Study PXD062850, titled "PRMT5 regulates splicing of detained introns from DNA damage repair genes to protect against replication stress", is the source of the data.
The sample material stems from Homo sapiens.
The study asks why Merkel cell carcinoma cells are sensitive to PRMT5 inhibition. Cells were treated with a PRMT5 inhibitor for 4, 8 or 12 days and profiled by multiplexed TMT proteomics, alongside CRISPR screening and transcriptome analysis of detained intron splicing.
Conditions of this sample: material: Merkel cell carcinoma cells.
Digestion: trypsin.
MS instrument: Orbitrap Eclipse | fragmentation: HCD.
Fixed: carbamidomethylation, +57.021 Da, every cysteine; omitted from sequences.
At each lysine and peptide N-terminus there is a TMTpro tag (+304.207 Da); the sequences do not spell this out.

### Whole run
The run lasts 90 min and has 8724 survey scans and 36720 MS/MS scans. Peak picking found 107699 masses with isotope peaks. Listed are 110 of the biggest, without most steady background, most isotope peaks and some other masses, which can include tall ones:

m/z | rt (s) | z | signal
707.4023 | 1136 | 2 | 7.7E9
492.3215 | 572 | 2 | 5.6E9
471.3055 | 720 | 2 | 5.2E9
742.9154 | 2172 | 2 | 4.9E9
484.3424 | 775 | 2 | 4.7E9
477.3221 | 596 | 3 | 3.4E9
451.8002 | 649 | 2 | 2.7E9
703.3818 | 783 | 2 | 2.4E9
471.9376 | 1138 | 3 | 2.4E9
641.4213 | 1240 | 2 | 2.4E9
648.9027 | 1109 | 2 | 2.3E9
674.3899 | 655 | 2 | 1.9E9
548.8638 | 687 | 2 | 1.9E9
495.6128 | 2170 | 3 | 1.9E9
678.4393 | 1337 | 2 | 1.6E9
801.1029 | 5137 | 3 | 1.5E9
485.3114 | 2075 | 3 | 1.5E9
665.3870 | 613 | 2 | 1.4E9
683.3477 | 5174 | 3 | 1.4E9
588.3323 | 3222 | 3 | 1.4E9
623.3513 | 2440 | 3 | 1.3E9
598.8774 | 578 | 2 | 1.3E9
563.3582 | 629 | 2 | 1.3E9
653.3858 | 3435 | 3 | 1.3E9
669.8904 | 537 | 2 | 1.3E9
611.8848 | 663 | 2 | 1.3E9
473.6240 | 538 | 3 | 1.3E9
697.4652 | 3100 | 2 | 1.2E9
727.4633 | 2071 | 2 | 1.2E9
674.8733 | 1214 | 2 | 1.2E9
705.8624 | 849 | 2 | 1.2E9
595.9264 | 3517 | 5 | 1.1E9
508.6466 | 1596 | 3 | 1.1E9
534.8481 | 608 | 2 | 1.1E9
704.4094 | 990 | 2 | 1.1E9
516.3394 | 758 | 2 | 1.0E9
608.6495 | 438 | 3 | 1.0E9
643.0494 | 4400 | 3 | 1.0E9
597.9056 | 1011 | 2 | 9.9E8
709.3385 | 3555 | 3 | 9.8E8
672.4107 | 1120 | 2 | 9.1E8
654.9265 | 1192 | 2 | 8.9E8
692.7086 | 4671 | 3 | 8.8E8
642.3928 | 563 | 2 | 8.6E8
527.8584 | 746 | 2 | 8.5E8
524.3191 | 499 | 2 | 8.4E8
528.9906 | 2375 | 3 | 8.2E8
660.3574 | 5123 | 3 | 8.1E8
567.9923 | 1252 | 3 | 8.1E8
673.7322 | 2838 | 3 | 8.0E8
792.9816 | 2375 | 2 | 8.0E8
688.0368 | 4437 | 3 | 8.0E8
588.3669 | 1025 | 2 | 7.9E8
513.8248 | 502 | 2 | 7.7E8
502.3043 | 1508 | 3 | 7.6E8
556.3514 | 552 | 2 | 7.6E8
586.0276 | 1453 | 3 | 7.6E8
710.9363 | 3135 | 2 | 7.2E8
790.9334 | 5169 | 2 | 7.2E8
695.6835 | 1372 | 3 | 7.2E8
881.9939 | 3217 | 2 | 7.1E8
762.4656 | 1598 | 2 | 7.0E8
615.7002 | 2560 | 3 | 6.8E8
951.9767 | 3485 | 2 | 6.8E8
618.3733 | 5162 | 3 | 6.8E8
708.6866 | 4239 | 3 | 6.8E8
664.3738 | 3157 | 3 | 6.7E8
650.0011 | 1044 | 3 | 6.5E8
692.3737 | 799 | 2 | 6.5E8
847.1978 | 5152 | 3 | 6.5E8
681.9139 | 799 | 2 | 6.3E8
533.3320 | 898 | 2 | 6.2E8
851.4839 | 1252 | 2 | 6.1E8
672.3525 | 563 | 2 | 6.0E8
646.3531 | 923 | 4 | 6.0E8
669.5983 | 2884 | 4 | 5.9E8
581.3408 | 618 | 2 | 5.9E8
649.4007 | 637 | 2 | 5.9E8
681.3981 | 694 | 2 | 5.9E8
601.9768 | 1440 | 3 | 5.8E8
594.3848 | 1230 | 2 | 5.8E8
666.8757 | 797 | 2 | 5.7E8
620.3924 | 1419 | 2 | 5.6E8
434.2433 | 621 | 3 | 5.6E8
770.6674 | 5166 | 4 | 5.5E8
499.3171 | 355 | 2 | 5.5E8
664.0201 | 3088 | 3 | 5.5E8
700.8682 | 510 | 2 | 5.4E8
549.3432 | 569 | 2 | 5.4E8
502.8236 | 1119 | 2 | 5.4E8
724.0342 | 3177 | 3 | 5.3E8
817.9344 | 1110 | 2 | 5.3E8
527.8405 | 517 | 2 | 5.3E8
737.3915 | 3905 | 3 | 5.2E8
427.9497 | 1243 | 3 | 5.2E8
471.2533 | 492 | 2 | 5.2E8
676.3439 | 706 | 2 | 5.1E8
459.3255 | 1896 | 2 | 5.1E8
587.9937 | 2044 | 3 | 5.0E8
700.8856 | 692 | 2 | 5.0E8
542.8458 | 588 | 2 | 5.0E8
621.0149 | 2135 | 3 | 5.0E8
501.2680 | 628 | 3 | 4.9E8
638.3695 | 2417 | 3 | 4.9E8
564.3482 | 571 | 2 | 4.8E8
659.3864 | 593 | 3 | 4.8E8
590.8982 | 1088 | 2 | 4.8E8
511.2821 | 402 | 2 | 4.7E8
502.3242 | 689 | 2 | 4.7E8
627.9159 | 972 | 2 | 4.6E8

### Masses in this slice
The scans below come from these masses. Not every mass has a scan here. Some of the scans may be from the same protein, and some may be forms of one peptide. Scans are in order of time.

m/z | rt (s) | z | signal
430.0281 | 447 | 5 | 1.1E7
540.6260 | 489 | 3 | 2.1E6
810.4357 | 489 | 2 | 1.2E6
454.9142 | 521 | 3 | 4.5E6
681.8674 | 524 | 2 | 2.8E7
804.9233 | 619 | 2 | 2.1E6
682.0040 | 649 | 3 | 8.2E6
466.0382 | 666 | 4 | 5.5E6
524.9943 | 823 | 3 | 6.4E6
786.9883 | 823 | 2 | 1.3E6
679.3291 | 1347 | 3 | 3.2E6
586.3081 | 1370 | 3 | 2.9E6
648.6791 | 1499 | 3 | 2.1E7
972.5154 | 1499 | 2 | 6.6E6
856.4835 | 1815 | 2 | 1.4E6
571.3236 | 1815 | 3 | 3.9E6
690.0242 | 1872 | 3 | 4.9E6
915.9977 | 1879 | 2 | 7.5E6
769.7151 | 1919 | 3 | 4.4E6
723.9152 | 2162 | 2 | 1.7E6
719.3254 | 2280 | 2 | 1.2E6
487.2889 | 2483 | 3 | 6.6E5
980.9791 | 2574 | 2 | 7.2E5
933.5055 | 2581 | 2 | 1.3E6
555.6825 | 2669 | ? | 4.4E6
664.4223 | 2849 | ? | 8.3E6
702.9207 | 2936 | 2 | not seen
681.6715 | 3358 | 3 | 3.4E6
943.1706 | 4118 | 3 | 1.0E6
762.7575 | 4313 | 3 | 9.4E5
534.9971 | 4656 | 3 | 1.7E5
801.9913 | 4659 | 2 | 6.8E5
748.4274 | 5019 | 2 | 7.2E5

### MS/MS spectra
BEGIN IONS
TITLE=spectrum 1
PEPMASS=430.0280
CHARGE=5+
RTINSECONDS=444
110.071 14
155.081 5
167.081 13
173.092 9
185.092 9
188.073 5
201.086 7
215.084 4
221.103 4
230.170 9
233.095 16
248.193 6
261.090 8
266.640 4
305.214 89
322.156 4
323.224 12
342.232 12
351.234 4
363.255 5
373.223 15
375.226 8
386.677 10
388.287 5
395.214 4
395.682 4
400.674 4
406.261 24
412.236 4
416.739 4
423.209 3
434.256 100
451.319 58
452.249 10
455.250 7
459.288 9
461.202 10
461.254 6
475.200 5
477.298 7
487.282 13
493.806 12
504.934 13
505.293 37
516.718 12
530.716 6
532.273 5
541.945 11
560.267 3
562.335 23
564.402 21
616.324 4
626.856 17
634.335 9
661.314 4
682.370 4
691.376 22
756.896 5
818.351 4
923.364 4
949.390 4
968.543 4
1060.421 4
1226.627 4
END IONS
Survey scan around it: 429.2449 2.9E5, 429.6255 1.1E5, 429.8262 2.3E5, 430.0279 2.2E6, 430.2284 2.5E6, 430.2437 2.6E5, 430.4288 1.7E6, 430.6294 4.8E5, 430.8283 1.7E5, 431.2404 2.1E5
Labelled peaks:
  451.32 y1
  564.40 y2
  351.23 y3++
  493.81 y5++
  562.34 y6++
  375.23 y6+++
  626.86 y7++
  691.38 y8++
  461.25 y8+++
  756.90 y9++
  504.93 y9+++
  434.26 b1
  505.29 b2
  634.34 b3
  682.37 y8-H2O++
  487.28 b2-H2O
  616.32 b3-H2O
  406.26 a1
  477.30 a2
  173.09 AE-CO internal
  201.09 AE internal
  233.10 EM-CO internal
  261.09 EM internal
  423.21 EHR internal
  560.27 HREH internal
  110.07 H immonium
  305.21 whole tag
Top hit: EAEMEEHREHIK
Estimated probability: 99%
Could also be: n/a
Source protein: Eukaryotic translation initiation factor 4 gamma 1 (EIF4G1, Q04637)

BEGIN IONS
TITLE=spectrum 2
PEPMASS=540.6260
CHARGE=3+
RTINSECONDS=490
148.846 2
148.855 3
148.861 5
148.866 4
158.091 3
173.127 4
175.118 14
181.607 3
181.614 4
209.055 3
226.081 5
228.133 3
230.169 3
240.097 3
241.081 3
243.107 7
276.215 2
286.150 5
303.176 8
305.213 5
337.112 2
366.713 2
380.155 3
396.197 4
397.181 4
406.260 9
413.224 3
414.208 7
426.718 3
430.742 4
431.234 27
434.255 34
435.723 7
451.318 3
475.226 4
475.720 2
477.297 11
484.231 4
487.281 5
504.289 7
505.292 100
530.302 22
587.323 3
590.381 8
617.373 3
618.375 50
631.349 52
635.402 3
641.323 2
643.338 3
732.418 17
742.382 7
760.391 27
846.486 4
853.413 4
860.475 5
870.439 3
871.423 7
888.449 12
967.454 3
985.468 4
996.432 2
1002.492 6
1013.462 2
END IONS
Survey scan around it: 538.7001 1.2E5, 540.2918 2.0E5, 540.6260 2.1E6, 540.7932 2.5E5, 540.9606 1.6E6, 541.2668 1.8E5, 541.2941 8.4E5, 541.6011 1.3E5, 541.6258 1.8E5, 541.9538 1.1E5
Labelled peaks:
  175.12 y1
  303.18 y2
  431.23 y3
  530.30 y4
  631.35 y5
  760.39 y6
  888.45 y7
  1002.49 y8
  434.26 b1
  505.29 b2
  618.38 b3
  732.42 b4
  860.48 b5
  158.09 y1-NH3
  286.15 y2-NH3
  413.22 y3-H2O
  414.21 y3-NH3
  742.38 y6-H2O
  870.44 y7-H2O
  871.42 y7-NH3
  435.72 y7-H2O++
  985.47 y8-NH3
  487.28 b2-H2O
  406.26 a1
  477.30 a2
  590.38 a3
  228.13 IN internal
  243.11 NQ internal
  305.21 whole tag
Top hit: EAINQETVQQR
Estimated probability: 99%
Could also be: n/a
Source protein: Microtubule-associated protein 2 (MAP2, P11137)

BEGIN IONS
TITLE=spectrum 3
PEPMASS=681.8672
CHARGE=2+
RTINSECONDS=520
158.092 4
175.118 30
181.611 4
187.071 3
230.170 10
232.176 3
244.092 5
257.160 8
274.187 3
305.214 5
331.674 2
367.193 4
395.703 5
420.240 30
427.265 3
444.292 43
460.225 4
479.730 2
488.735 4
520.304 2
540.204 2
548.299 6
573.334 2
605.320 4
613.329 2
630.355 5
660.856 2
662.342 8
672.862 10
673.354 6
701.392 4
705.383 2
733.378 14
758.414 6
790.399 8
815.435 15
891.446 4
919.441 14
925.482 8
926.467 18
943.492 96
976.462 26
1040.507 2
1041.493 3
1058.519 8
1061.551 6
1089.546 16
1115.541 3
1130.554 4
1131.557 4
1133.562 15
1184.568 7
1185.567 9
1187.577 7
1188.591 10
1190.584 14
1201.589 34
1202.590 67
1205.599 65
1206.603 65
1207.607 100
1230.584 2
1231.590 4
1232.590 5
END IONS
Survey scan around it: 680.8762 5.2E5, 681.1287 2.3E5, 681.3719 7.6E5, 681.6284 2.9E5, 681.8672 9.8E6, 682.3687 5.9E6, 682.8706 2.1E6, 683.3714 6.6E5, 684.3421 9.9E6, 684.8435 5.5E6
Labelled peaks:
  175.12 y1
  274.19 y2
  444.29 y4
  573.33 y5
  630.36 y6
  701.39 y7
  758.41 y8
  815.44 y9
  943.49 y10
  420.24 b1
  548.30 b2
  605.32 b3
  662.34 b4
  733.38 b5
  790.40 b6
  919.44 b7
  976.46 b8
  1089.55 b9
  158.09 y1-NH3
  257.16 y2-NH3
  427.27 y4-NH3
  613.33 y6-NH3
  925.48 y10-H2O
  926.47 y10-NH3
  520.30 a2
  705.38 a5
  891.45 a7
  1061.55 a9
  672.86 precursor-H2O++
  673.35 precursor-NH3++
  187.07 GE internal
  244.09 GEG internal
  305.21 whole tag
Top hit: DQGGAGEGLVR
Estimated probability: 99%
Could also be: n/a
Source protein: Microtubule-associated protein 2 (MAP2, P11137)

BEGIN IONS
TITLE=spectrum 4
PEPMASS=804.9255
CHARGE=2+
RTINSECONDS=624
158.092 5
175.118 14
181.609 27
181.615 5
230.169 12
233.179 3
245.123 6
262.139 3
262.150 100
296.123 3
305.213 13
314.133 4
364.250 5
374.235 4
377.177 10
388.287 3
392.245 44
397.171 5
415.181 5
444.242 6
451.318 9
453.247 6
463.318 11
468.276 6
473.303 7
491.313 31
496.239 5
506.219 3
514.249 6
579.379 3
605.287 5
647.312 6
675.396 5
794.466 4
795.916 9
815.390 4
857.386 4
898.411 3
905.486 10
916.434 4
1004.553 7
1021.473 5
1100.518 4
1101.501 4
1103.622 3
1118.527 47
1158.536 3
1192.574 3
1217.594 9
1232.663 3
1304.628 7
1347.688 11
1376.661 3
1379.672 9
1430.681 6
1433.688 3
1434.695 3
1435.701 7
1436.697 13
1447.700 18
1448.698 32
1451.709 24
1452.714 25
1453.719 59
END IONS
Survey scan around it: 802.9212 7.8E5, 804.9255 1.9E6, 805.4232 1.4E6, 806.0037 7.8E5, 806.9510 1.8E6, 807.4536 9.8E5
Labelled peaks:
  175.12 y1
  262.15 y2
  377.18 y3
  506.22 y4
  605.29 y5
  1021.47 y9
  1118.53 y10
  1217.59 y11
  392.25 b1
  491.31 b2
  675.40 b4
  905.49 b6
  1004.55 b7
  1103.62 b8
  1232.66 b9
  1347.69 b10
  158.09 y1-NH3
  245.12 y2-NH3
  916.43 y8-H2O
  1100.52 y10-H2O
  1101.50 y10-NH3
  473.30 b2-H2O
  364.25 a1
  463.32 a2
  795.92 precursor-H2O++
  296.12 PSE-H2O internal
  314.13 PSE internal
  415.18 PSET internal
  514.25 PSETV internal
  305.21 whole tag
Top hit: SVPSETVVEDSR
Estimated probability: 99%
Could also be: n/a
Source protein: Microtubule-associated protein 2 (MAP2, P11137)

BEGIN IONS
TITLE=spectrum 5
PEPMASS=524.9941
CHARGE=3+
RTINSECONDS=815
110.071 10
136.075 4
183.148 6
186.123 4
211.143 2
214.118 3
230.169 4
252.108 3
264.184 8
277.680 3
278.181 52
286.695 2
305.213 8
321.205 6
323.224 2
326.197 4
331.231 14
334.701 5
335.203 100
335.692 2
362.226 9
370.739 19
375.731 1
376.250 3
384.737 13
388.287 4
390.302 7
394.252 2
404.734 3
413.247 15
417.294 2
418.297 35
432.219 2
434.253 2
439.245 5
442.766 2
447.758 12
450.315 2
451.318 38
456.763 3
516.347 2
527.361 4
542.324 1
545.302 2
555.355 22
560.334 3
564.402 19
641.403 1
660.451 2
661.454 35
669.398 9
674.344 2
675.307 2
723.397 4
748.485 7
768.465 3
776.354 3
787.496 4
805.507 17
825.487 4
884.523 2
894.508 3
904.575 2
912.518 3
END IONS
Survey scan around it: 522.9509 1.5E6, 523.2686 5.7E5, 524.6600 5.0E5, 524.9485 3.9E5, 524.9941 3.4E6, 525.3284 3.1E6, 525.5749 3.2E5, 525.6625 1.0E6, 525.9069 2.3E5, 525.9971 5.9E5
Labelled peaks:
  451.32 y1
  564.40 y2
  661.45 y3
  331.23 y3++
  748.49 y4
  805.51 y5
  904.58 y6
  418.30 b1
  555.36 b2
  278.18 b2++
  669.40 b3
  335.20 b3++
  768.47 b4
  384.74 b4++
  825.49 b5
  413.25 b5++
  912.52 b6
  456.76 b6++
  787.50 y5-H2O
  394.25 y5-H2O++
  326.20 b3-H2O++
  375.73 b4-H2O++
  404.73 b5-NH3++
  894.51 b6-H2O
  447.76 b6-H2O++
  390.30 a1
  527.36 a2
  641.40 a3
  884.52 a6
  183.15 PL-CO internal
  186.12 NV-CO internal
  211.14 PL internal
  214.12 NV internal
  252.11 HN internal
  110.07 H immonium
  305.21 whole tag
Top hit: IHNVGSPLK
Estimated probability: 99%
Could also be: n/a
Source protein: DNA mismatch repair protein Msh6 (MSH6, P52701)

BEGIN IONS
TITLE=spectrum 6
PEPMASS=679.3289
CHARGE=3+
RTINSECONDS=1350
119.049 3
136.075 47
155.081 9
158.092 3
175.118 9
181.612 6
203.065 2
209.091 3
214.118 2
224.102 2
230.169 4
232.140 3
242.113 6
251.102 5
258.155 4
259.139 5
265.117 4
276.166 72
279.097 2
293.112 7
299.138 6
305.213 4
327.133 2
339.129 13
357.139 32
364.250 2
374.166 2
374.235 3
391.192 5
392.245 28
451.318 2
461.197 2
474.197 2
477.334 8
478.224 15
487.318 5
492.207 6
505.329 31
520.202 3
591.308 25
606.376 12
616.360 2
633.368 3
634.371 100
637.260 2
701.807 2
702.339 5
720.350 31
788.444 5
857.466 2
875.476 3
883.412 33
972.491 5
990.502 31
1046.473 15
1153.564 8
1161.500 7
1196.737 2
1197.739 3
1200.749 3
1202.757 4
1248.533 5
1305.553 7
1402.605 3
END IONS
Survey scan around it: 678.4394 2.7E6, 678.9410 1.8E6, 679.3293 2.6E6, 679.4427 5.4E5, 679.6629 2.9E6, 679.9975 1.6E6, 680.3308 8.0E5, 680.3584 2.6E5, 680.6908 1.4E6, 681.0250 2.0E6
Labelled peaks:
  175.12 y1
  276.17 y2
  391.19 y3
  478.22 y4
  591.31 y5
  720.35 y6
  883.41 y7
  1046.47 y8
  1161.50 y9
  1248.53 y10
  1305.55 y11
  1402.61 y12
  701.81 y12++
  392.25 b1
  505.33 b2
  634.37 b3
  788.44 b5
  875.48 b6
  990.50 b7
  1153.56 b8
  158.09 y1-NH3
  258.16 y2-H2O
  259.14 y2-NH3
  374.17 y3-NH3
  461.20 y4-NH3
  702.34 y6-H2O
  487.32 b2-H2O
  616.36 b3-H2O
  857.47 b6-H2O
  972.49 b7-H2O
  364.25 a1
  477.33 a2
  606.38 a3
  155.08 PG internal
  203.07 SD internal
  224.10 PGS-H2O internal
  242.11 PGS internal
  251.10 DY-CO internal
  265.12 YE-CO internal
  279.10 DY internal
  293.11 YE internal
  299.14 YY-CO internal
  327.13 YY internal
  357.14 PGSD internal
  520.20 PGSDY internal
  136.08 Y immonium
  305.21 whole tag
Top hit: SIEPGSDYYELSDTR
Estimated probability: 99%
Could also be: n/a
Source protein: Microtubule-associated protein 2 (MAP2, P11137)

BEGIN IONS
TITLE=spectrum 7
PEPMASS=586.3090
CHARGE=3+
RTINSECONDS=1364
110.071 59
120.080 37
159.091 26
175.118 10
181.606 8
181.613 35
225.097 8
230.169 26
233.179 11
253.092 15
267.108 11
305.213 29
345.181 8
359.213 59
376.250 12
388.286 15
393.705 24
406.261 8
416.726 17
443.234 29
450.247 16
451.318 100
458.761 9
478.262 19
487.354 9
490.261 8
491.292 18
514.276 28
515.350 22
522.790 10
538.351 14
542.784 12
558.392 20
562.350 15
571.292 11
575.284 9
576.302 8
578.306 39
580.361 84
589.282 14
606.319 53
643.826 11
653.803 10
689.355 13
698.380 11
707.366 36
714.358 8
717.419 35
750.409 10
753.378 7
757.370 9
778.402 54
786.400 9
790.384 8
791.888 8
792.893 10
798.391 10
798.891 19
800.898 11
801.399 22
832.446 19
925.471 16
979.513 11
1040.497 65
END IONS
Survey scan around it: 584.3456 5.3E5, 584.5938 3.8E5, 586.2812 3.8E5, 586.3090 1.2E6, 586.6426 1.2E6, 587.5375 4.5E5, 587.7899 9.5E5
Labelled peaks:
  451.32 y1
  580.36 y2
  717.42 y3
  359.21 y3++
  832.45 y4
  416.73 y4++
  979.51 y5
  490.26 y5++
  576.30 y7++
  491.29 b1
  606.32 b2
  707.37 b3
  778.40 b4
  925.47 b5
  1040.50 b6
  589.28 b7++
  653.80 b8++
  562.35 y2-H2O
  689.36 b3-H2O
  750.41 a4
  225.10 DH-CO internal
  253.09 DH internal
  267.11 HE internal
  110.07 H immonium
  120.08 F immonium
  159.09 W immonium
  305.21 whole tag
Top hit: WDTAFDHEK
Estimated probability: 99%
Could also be: n/a
Source protein: DNA mismatch repair protein Msh6 (MSH6, P52701)

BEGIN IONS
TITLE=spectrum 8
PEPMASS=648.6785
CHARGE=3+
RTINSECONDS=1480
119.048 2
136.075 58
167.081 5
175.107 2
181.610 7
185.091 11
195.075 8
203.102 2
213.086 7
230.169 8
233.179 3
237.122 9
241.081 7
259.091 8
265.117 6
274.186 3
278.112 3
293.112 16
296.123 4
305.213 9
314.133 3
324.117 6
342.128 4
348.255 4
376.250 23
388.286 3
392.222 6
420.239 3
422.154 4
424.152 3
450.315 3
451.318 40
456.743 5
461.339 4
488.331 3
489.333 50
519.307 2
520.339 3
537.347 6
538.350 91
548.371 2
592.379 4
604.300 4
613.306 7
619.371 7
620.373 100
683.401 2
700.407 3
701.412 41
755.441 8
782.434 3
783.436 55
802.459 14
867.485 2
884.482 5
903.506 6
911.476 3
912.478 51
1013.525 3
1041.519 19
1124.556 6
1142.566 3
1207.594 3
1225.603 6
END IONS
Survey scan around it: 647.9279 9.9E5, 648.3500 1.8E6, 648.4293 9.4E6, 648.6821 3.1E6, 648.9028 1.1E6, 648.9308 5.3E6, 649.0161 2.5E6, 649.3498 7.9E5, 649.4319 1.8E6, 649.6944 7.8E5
Labelled peaks:
  451.32 y1
  538.35 y2
  701.41 y3
  802.46 y4
  903.51 y5
  376.25 b1
  489.33 b2
  620.37 b3
  783.44 b4
  912.48 b5
  1041.52 b6
  1142.57 b7
  520.34 y2-H2O
  683.40 y3-H2O
  1124.56 b7-H2O
  1225.60 b8-H2O
  348.26 a1
  461.34 a2
  592.38 a3
  755.44 a4
  884.48 a5
  1013.53 a6
  175.11 TT-CO internal
  185.09 TT-H2O internal
  203.10 TT internal
  237.12 TY-CO internal
  241.08 EE-H2O internal
  259.09 EE internal
  265.12 TY internal
  293.11 YE internal
  422.15 YEE internal
  424.15 MYE internal
  136.08 Y immonium
  305.21 whole tag
Top hit: AIMYEETTYSK
Estimated probability: 99%
Could also be: n/a
Source protein: DNA mismatch repair protein Msh6 (MSH6, P52701)

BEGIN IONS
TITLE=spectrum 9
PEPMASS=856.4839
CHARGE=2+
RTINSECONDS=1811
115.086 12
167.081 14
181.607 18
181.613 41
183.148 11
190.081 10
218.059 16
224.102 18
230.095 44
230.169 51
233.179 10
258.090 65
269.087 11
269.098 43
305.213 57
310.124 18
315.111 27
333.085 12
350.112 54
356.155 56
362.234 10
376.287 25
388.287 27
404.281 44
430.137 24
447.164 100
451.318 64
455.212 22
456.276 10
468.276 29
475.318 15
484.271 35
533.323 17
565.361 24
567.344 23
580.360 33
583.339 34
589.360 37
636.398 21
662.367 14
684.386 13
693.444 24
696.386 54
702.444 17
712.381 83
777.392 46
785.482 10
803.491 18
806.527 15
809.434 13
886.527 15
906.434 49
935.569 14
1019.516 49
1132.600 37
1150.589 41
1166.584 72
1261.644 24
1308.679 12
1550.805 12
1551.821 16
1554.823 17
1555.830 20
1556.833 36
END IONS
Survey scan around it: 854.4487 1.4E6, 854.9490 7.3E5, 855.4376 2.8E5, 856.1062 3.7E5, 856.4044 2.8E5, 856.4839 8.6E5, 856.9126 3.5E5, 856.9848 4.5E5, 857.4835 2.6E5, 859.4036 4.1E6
Labelled peaks:
  451.32 y1
  580.36 y2
  693.44 y3
  806.53 y4
  935.57 y5
  1308.68 y8
  404.28 b1
  533.32 b2
  662.37 b3
  777.39 b4
  906.43 b5
  1019.52 b6
  1132.60 b7
  1261.64 b8
  376.29 a1
  305.21 whole tag
Top hit: VEEDELLEK
Estimated probability: 99%
Could also be: n/a
Source protein: Bromodomain and PHD finger-containing protein 3 (BRPF3, Q9ULD4)

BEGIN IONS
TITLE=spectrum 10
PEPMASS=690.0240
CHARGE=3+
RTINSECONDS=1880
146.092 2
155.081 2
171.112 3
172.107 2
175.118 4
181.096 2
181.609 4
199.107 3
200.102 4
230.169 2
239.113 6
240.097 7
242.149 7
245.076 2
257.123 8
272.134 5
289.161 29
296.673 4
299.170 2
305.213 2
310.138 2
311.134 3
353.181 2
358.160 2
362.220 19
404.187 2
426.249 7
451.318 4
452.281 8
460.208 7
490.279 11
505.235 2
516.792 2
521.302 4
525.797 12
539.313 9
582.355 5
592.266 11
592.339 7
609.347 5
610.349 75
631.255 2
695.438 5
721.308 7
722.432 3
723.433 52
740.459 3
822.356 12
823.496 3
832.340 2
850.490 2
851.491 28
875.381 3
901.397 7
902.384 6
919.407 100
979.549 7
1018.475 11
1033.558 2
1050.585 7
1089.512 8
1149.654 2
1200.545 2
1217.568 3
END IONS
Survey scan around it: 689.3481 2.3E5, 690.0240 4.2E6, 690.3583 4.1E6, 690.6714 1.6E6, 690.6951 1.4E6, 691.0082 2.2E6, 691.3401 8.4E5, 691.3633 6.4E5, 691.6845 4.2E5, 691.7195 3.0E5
Labelled peaks:
  175.12 y1
  289.16 y2
  404.19 y3
  505.24 y4
  592.27 y5
  721.31 y6
  822.36 y7
  919.41 y8
  460.21 y8++
  1018.48 y9
  1089.51 y10
  1217.57 y11
  452.28 b1
  539.31 b2
  610.35 b3
  723.43 b4
  851.49 b5
  979.55 b6
  1050.59 b7
  1149.65 b8
  272.13 y2-NH3
  901.40 y8-H2O
  902.38 y8-NH3
  1200.55 y11-NH3
  521.30 b2-H2O
  592.34 b3-H2O
  1033.56 b7-NH3
  582.36 a3
  695.44 a4
  823.50 a5
  171.11 AV internal
  172.11 QA-CO internal
  181.10 PT-H2O internal
  199.11 PT internal
  200.10 QA internal
  242.15 LQ internal
  257.12 QQ internal
  299.17 QAV internal
  631.26 PTESTD internal
  305.21 whole tag
Top hit: FSALQQAVPTESTDNR
Estimated probability: 99%
Could also be: n/a
Source protein: Eukaryotic translation initiation factor 4 gamma 1 (EIF4G1, Q04637)

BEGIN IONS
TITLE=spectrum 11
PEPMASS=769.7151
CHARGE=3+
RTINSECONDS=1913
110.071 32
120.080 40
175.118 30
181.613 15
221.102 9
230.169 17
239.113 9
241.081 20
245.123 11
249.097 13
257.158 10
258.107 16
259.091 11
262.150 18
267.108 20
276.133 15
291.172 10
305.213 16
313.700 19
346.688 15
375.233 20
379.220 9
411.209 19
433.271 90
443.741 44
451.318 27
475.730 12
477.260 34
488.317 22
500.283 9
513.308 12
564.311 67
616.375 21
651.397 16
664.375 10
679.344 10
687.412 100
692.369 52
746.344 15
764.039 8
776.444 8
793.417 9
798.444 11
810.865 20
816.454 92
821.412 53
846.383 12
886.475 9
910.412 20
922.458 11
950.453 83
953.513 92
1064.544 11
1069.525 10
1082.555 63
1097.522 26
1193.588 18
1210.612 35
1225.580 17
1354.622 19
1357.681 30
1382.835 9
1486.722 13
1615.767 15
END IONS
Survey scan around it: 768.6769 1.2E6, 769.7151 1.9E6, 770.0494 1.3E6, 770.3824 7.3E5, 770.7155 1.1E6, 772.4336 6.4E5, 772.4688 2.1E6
Labelled peaks:
  175.12 y1
  262.15 y2
  375.23 y3
  488.32 y4
  616.38 y5
  687.41 y6
  816.45 y7
  953.51 y8
  477.26 y8++
  1082.56 y9
  1210.61 y10
  1357.68 y11
  679.34 y11++
  1486.72 y12
  1615.77 y13
  433.27 b1
  564.31 b2
  692.37 b3
  821.41 b4
  950.45 b5
  1097.52 b6
  1225.58 b7
  1354.62 b8
  746.34 b9++
  810.87 b10++
  846.38 b11++
  910.41 b12++
  245.12 y2-NH3
  798.44 y7-H2O
  1064.54 y9-H2O
  1193.59 y10-NH3
  664.38 a3
  793.42 a4
  922.46 a5
  1069.53 a6
  764.04 precursor-NH3+++
  239.11 EH-CO internal
  241.08 EE-H2O internal
  249.10 EH-H2O internal
  258.11 QE internal
  259.09 EE internal
  267.11 EH internal
  276.13 FQ internal
  110.07 H immonium
  120.08 F immonium
  305.21 whole tag
Top hit: QMQEEFQEHEAQLLSR
Estimated probability: 99%
Could also be: n/a
Source protein: Mitochondrial ubiquitin ligase activator of NFKB 1 (MUL1, Q969V5)

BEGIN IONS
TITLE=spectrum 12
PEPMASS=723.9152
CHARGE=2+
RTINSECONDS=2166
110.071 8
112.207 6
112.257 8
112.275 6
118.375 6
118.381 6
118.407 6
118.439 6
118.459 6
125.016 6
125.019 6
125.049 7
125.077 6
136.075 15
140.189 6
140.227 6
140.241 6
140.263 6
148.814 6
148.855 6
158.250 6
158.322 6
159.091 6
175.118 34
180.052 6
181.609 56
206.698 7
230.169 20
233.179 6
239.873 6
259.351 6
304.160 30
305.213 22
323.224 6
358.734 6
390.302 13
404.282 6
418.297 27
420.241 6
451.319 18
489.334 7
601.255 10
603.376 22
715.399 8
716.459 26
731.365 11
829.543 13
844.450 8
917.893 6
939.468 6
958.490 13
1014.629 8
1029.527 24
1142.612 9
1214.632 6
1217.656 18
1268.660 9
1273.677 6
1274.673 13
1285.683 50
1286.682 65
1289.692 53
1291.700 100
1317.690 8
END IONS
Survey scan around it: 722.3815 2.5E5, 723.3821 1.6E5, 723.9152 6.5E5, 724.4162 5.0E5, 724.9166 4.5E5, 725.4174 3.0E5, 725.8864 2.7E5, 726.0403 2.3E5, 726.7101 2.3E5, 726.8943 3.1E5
Labelled peaks:
  175.12 y1
  304.16 y2
  731.37 y6
  844.45 y7
  958.49 y8
  1029.53 y9
  418.30 b1
  489.33 b2
  603.38 b3
  716.46 b4
  829.54 b5
  1014.63 b7
  601.26 y5-NH3
  390.30 a1
  715.40 precursor-NH3++
  305.21 whole tag
Top hit: LANLINAEER
Estimated probability: 99%
Could also be: n/a
Source protein: DNA mismatch repair protein Msh6 (MSH6, P52701)

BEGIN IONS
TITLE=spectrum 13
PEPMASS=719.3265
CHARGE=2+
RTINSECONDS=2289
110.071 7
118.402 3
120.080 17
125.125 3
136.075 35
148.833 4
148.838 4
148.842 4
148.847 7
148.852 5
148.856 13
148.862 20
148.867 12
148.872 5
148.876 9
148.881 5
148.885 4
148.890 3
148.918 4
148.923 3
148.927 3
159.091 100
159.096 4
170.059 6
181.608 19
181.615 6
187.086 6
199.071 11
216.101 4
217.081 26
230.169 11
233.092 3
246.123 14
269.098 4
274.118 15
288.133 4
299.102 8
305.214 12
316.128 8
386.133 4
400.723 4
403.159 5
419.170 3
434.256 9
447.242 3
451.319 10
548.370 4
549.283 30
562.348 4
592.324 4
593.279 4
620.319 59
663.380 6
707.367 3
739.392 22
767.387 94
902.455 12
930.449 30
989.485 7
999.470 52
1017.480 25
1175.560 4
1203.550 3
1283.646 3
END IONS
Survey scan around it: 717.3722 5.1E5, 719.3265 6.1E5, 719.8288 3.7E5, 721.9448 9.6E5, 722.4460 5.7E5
Labelled peaks:
  434.26 b1
  549.28 b2
  620.32 b3
  767.39 b4
  930.45 b5
  1017.48 b6
  1203.55 b7
  217.08 y2-H2O
  403.16 y3-H2O
  999.47 b6-H2O
  592.32 a3
  739.39 a4
  902.46 a5
  989.49 a6
  1175.56 a7
  246.12 SW-CO internal
  274.12 SW internal
  288.13 WE-CO internal
  316.13 WE internal
  120.08 F immonium
  136.08 Y immonium
  159.09 W immonium
  305.21 whole tag
Top hit: EDAFYSWES
Estimated probability: 99%
Could also be: n/a
Source protein: Eukaryotic translation initiation factor 4 gamma 1 (EIF4G1, Q04637)

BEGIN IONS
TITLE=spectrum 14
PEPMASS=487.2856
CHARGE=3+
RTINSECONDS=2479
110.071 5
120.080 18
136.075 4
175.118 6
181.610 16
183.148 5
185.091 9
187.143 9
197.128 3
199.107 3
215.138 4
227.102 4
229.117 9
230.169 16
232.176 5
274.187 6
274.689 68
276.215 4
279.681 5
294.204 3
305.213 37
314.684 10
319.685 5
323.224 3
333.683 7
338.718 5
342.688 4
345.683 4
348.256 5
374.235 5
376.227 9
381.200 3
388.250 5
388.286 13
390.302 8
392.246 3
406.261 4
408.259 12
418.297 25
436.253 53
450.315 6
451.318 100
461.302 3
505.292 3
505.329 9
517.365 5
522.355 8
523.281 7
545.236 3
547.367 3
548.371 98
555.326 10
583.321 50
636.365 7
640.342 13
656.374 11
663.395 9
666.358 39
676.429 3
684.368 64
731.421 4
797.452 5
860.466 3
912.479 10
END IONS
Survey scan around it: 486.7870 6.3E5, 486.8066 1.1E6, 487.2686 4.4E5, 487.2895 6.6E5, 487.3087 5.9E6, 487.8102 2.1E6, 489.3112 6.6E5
Labelled peaks:
  451.32 y1
  548.37 y2
  274.69 y2++
  663.40 y3
  436.25 b1
  583.32 b2
  684.37 b3
  797.45 b4
  912.48 b5
  666.36 b3-H2O
  408.26 a1
  555.33 a2
  656.37 a3
  187.14 TI-CO internal
  197.13 TI-H2O internal
  215.14 TI internal
  229.12 ID internal
  120.08 F immonium
  305.21 whole tag
Top hit: MFTIDPK
Estimated probability: 99%
Could also be: n/a
Source protein: Microtubule-associated protein 2 (MAP2, P11137)

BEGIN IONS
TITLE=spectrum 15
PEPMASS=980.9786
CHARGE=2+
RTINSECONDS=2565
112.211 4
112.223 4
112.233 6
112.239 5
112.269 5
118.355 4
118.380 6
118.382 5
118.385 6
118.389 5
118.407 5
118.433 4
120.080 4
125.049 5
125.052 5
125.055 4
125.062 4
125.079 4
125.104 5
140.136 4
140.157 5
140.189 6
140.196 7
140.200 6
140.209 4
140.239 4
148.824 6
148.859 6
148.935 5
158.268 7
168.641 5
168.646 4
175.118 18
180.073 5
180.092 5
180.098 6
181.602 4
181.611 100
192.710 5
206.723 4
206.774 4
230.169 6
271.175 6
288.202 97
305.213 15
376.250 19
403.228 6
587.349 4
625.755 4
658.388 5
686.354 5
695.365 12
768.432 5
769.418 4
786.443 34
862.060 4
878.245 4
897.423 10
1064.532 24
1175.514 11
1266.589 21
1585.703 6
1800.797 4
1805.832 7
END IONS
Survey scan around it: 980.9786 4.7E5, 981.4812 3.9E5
Labelled peaks:
  175.12 y1
  288.20 y2
  403.23 y3
  587.35 y5
  658.39 y6
  786.44 y7
  1064.53 y9
  1266.59 y11
  1585.70 y14
  376.25 b1
  695.37 b4
  897.42 b6
  1175.51 b8
  271.18 y2-NH3
  768.43 y7-H2O
  769.42 y7-NH3
  120.08 F immonium
  305.21 whole tag
Top hit: AGFDSDYDQALADIR
Estimated probability: 99%
Could also be: n/a
Source protein: DNA mismatch repair protein Msh6 (MSH6, P52701)

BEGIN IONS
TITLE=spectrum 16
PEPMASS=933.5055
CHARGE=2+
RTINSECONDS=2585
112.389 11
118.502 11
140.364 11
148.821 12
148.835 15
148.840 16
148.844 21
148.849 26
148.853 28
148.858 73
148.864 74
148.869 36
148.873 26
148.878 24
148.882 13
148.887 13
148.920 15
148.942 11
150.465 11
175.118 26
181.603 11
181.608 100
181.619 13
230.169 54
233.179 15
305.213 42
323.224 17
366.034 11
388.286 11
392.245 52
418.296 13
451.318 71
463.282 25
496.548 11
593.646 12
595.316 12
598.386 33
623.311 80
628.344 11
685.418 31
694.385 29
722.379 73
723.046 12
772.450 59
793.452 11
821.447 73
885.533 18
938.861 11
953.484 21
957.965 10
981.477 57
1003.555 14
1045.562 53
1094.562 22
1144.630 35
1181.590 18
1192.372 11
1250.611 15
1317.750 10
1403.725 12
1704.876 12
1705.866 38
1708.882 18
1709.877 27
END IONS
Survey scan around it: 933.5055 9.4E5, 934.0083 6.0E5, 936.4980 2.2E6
Labelled peaks:
  451.32 y1
  598.39 y2
  685.42 y3
  772.45 y4
  885.53 y5
  1045.56 y6
  1144.63 y7
  1403.73 y9
  392.25 b1
  463.28 b2
  623.31 b3
  722.38 b4
  821.45 b5
  981.48 b6
  1094.56 b7
  1181.59 b8
  1250.61 b9-H2O
  595.32 a3
  694.39 a4
  793.45 a5
  953.48 a6
  305.21 whole tag
Top hit: SACVVCLSSFK
Estimated probability: 99%
Could also be: n/a
Source protein: Mitochondrial ubiquitin ligase activator of NFKB 1 (MUL1, Q969V5)

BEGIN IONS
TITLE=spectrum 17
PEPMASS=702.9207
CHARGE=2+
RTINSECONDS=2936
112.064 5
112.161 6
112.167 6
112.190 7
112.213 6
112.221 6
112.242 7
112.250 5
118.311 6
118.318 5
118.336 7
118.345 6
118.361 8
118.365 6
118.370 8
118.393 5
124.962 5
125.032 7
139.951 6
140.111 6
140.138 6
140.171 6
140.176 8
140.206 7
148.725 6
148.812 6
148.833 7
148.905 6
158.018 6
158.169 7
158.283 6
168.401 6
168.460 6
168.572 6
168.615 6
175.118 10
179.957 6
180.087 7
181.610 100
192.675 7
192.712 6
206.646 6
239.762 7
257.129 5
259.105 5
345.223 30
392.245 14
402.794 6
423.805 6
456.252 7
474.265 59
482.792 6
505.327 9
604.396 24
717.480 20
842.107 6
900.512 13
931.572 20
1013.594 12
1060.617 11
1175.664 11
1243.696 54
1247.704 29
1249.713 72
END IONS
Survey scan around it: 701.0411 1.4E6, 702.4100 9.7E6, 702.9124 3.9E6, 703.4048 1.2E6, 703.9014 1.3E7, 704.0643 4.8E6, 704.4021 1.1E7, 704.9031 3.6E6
Labelled peaks:
  175.12 y1
  345.22 y3
  474.27 y4
  900.51 y8
  1013.59 y9
  392.25 b1
  505.33 b2
  604.40 b3
  717.48 b4
  931.57 b6
  1060.62 b7
  456.25 y4-H2O
Top hit: SLVLVDELGR
Estimated probability: 99%
Could also be: n/a
Source protein: DNA mismatch repair protein Msh6 (MSH6, P52701)

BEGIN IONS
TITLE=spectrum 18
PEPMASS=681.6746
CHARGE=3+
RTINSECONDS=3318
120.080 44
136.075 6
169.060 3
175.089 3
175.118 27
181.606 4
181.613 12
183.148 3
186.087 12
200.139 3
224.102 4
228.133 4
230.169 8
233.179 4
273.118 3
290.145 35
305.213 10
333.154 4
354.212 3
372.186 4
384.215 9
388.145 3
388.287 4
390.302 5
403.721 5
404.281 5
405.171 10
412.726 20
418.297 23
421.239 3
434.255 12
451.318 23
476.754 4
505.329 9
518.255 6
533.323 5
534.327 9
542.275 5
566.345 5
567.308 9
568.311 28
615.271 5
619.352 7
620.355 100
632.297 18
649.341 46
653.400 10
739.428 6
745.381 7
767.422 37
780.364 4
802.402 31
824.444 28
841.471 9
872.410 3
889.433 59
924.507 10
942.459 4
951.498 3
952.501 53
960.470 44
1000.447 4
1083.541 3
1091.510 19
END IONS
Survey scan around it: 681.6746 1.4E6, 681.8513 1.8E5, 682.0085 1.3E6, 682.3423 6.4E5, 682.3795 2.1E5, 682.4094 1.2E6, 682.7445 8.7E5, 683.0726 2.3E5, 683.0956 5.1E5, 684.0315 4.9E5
Labelled peaks:
  175.12 y1
  290.15 y2
  405.17 y3
  518.26 y4
  632.30 y5
  745.38 y6
  802.40 y7
  889.43 y8
  960.47 y9
  1091.51 y10
  418.30 b1
  505.33 b2
  620.36 b3
  767.42 b4
  824.44 b5
  952.50 b6
  1083.54 b7
  273.12 y2-NH3
  388.15 y3-NH3
  615.27 y5-NH3
  872.41 y8-NH3
  942.46 y9-H2O
  390.30 a1
  739.43 a4
  924.51 a6
  186.09 GQ internal
  200.14 LN-CO internal
  228.13 LN internal
  333.15 FGQ internal
  372.19 SGLN internal
  120.08 F immonium
  305.21 whole tag
Top hit: ISDFGQMASGLNIDDR
Estimated probability: 99%
Could also be: n/a
Source protein: Microtubule-associated protein 2 (MAP2, P11137)

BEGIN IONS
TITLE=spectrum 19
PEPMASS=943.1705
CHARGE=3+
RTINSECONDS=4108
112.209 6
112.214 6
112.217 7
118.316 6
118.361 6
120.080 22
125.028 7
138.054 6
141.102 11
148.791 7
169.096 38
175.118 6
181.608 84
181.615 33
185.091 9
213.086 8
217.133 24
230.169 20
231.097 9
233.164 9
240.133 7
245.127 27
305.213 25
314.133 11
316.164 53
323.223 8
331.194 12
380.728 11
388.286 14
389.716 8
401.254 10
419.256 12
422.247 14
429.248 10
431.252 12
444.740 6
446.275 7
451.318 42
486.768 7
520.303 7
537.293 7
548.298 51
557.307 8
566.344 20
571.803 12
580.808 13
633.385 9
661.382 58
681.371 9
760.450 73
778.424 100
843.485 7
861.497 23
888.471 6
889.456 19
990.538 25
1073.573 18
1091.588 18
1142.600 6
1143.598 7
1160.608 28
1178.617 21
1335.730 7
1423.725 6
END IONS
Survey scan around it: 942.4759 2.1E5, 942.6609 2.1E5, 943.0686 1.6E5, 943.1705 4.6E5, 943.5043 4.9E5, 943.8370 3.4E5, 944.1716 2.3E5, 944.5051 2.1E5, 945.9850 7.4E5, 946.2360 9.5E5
Labelled peaks:
  451.32 y1
  566.34 y2
  681.37 y3
  778.42 y4
  389.72 y4++
  419.26 b1
  548.30 b2
  661.38 b3
  760.45 b4
  861.50 b5
  990.54 b6
  1091.59 b7
  1178.62 b8
  888.47 y5-H2O
  889.46 y5-NH3
  444.74 y5-H2O++
  843.49 b5-H2O
  1073.57 b7-H2O
  1160.61 b8-H2O
  520.30 a2
  633.39 a3
  141.10 AP-CO internal
  169.10 AP internal
  185.09 SP internal
  213.09 PD internal
  217.13 PF-CO internal
  231.10 TE internal
  240.13 APA internal
  245.13 PF internal
  316.16 PFA internal
  429.25 PAFL internal
  557.31 PAFLQ internal
  120.08 F immonium
  305.21 whole tag
Top hit: NEIVTETSPFAPAFLQPDDK
Estimated probability: 99%
Could also be: n/a
Source protein: Microtubule-associated protein 2 (MAP2, P11137)

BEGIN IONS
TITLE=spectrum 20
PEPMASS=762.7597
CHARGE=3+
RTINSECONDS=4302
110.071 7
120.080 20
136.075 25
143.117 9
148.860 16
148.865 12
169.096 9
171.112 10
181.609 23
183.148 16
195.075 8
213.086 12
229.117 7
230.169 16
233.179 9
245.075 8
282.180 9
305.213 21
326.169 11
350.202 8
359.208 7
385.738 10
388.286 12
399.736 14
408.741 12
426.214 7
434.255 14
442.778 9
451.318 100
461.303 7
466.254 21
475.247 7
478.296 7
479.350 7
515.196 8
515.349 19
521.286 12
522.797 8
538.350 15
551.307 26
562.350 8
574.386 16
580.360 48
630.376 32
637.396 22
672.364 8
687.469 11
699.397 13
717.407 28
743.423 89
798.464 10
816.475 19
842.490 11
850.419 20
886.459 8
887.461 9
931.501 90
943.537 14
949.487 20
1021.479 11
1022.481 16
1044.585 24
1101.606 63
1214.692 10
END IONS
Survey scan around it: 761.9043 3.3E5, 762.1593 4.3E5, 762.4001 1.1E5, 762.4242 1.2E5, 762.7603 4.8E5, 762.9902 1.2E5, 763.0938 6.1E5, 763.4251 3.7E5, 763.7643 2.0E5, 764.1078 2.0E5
Labelled peaks:
  451.32 y1
  580.36 y2
  743.42 y3
  842.49 y4
  943.54 y5
  886.46 y13++
  515.35 b2
  630.38 b3
  717.41 b4
  816.48 b5
  931.50 b6
  1044.59 b7
  1101.61 b8
  1214.69 b9
  562.35 y2-H2O
  699.40 b4-H2O
  798.46 b5-H2O
  143.12 LG-CO internal
  171.11 LG internal
  229.12 LD internal
  136.08 Y immonium
  305.21 whole tag
Top hit: PLDSVDLGLETVYEK
Estimated probability: 99%
Could also be: n/a
Source protein: Mitochondrial ubiquitin ligase activator of NFKB 1 (MUL1, Q969V5)

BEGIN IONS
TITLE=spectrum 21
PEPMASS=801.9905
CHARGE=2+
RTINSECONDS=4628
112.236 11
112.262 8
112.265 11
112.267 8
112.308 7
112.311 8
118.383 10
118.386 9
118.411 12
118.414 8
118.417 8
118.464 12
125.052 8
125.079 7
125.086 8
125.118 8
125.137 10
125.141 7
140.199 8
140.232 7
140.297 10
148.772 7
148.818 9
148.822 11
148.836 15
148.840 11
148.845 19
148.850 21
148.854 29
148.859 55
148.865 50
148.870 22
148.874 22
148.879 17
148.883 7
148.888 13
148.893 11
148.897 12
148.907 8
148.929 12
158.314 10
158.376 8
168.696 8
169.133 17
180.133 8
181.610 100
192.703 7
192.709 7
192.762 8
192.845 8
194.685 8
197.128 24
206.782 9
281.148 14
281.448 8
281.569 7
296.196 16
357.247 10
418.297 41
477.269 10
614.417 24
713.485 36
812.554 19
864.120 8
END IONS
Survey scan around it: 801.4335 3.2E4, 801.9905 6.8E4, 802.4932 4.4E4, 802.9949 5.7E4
Labelled peaks:
  281.15 y2
  477.27 y4
  418.30 b1
  614.42 b3
  713.49 b4
  812.55 b5
Top hit: IPVVVQSVPVVY
Estimated probability: 99%
Could also be: n/a
Source protein: Krueppel-like factor 12 (KLF12, Q9Y4X4)

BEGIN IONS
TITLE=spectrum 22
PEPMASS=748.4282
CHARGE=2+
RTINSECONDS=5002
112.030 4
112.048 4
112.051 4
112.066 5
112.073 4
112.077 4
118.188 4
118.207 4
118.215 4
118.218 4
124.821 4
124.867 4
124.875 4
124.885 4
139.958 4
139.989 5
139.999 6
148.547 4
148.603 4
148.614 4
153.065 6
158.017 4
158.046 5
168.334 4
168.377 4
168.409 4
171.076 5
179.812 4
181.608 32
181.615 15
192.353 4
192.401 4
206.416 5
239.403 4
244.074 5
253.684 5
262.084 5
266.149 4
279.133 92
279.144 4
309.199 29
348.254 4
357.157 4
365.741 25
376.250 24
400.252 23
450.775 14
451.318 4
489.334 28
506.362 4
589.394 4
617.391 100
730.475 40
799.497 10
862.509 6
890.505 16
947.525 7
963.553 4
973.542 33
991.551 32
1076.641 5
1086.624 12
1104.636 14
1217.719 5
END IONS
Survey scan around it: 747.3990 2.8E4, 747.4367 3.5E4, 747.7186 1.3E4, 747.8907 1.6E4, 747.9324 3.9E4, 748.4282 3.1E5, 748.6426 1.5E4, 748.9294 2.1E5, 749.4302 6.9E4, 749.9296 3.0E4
Labelled peaks:
  279.13 y2
  376.25 b1
  489.33 b2
  617.39 b3
  730.48 b4
  890.51 b5
  991.55 b6
  1104.64 b7
  1217.72 b8
  973.54 b6-H2O
  1086.62 b7-H2O
  348.25 a1
  589.39 a3
  862.51 a5
  963.55 a6
  1076.64 a7
  244.07 CT-H2O internal
  262.08 CT internal
Top hit: ALQLCTLLPY
Estimated probability: 99%
Could also be: n/a
Source protein: Diacylglycerol kinase epsilon (DGKE, P52429)

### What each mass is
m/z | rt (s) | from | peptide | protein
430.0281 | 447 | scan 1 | EAEMEEHREHIK | EIF4G1
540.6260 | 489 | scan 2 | EAINQETVQQR | MAP2
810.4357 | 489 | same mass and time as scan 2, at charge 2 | EAINQETVQQR | MAP2
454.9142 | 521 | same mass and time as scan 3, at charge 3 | DQGGAGEGLVR | MAP2
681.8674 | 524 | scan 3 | DQGGAGEGLVR | MAP2
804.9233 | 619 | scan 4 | SVPSETVVEDSR | MAP2
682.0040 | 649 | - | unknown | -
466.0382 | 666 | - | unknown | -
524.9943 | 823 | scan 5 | IHNVGSPLK | MSH6
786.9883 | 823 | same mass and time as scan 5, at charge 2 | IHNVGSPLK | MSH6
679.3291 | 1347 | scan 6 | SIEPGSDYYELSDTR | MAP2
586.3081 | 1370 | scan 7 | WDTAFDHEK | MSH6
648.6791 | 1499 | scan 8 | AIMYEETTYSK | MSH6
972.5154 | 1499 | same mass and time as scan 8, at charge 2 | AIMYEETTYSK | MSH6
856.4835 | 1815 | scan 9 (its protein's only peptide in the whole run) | VEEDELLEK | BRPF3 (rests on one peptide)
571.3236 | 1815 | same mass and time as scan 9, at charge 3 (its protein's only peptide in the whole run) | VEEDELLEK | BRPF3 (rests on one peptide)
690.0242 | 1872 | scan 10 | FSALQQAVPTESTDNR | EIF4G1
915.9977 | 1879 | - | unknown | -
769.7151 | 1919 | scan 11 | QMQEEFQEHEAQLLSR | MUL1
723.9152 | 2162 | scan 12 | LANLINAEER | MSH6
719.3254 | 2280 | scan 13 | EDAFYSWES | EIF4G1
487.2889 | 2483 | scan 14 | MFTIDPK | MAP2
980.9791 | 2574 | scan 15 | AGFDSDYDQALADIR | MSH6
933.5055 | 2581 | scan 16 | SACVVCLSSFK | MUL1
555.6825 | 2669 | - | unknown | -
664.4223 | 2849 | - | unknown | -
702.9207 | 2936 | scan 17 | SLVLVDELGR | MSH6
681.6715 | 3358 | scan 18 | ISDFGQMASGLNIDDR | MAP2
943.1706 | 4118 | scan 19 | NEIVTETSPFAPAFLQPDDK | MAP2
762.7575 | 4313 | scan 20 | PLDSVDLGLETVYEK | MUL1
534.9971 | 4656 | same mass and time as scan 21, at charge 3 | IPVVVQSVPVVY | KLF12
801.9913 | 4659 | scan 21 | IPVVVQSVPVVY | KLF12
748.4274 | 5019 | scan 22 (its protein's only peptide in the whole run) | ALQLCTLLPY | DGKE (rests on one peptide)

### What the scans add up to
- Scans 1, 10 and 13: 3 peptides of Eukaryotic translation initiation factor 4 gamma 1 (EIF4G1, Q04637). These scans cover residues 1008-1019, 1123-1138 and 1557-1565 of its 1599 residues.
- Scans 2, 3, 4, 6, 14, 18 and 19: 7 peptides of Microtubule-associated protein 2 (MAP2, P11137). These scans cover residues 33-43, 331-350, 413-423, 585-599, 659-665, 833-844 and 1050-1065 of its 1827 residues.
- Scans 5, 7, 8, 12, 15 and 17: 6 peptides of DNA mismatch repair protein Msh6 (MSH6, P52701). These scans cover residues 825-833, 842-852, 912-920, 931-945, 1015-1024 and 1208-1217 of its 1360 residues.
- Scans 11, 16 and 20: 3 peptides of Mitochondrial ubiquitin ligase activator of NFKB 1 (MUL1, Q969V5). These scans cover residues 144-158, 274-289 and 300-310 of its 352 residues.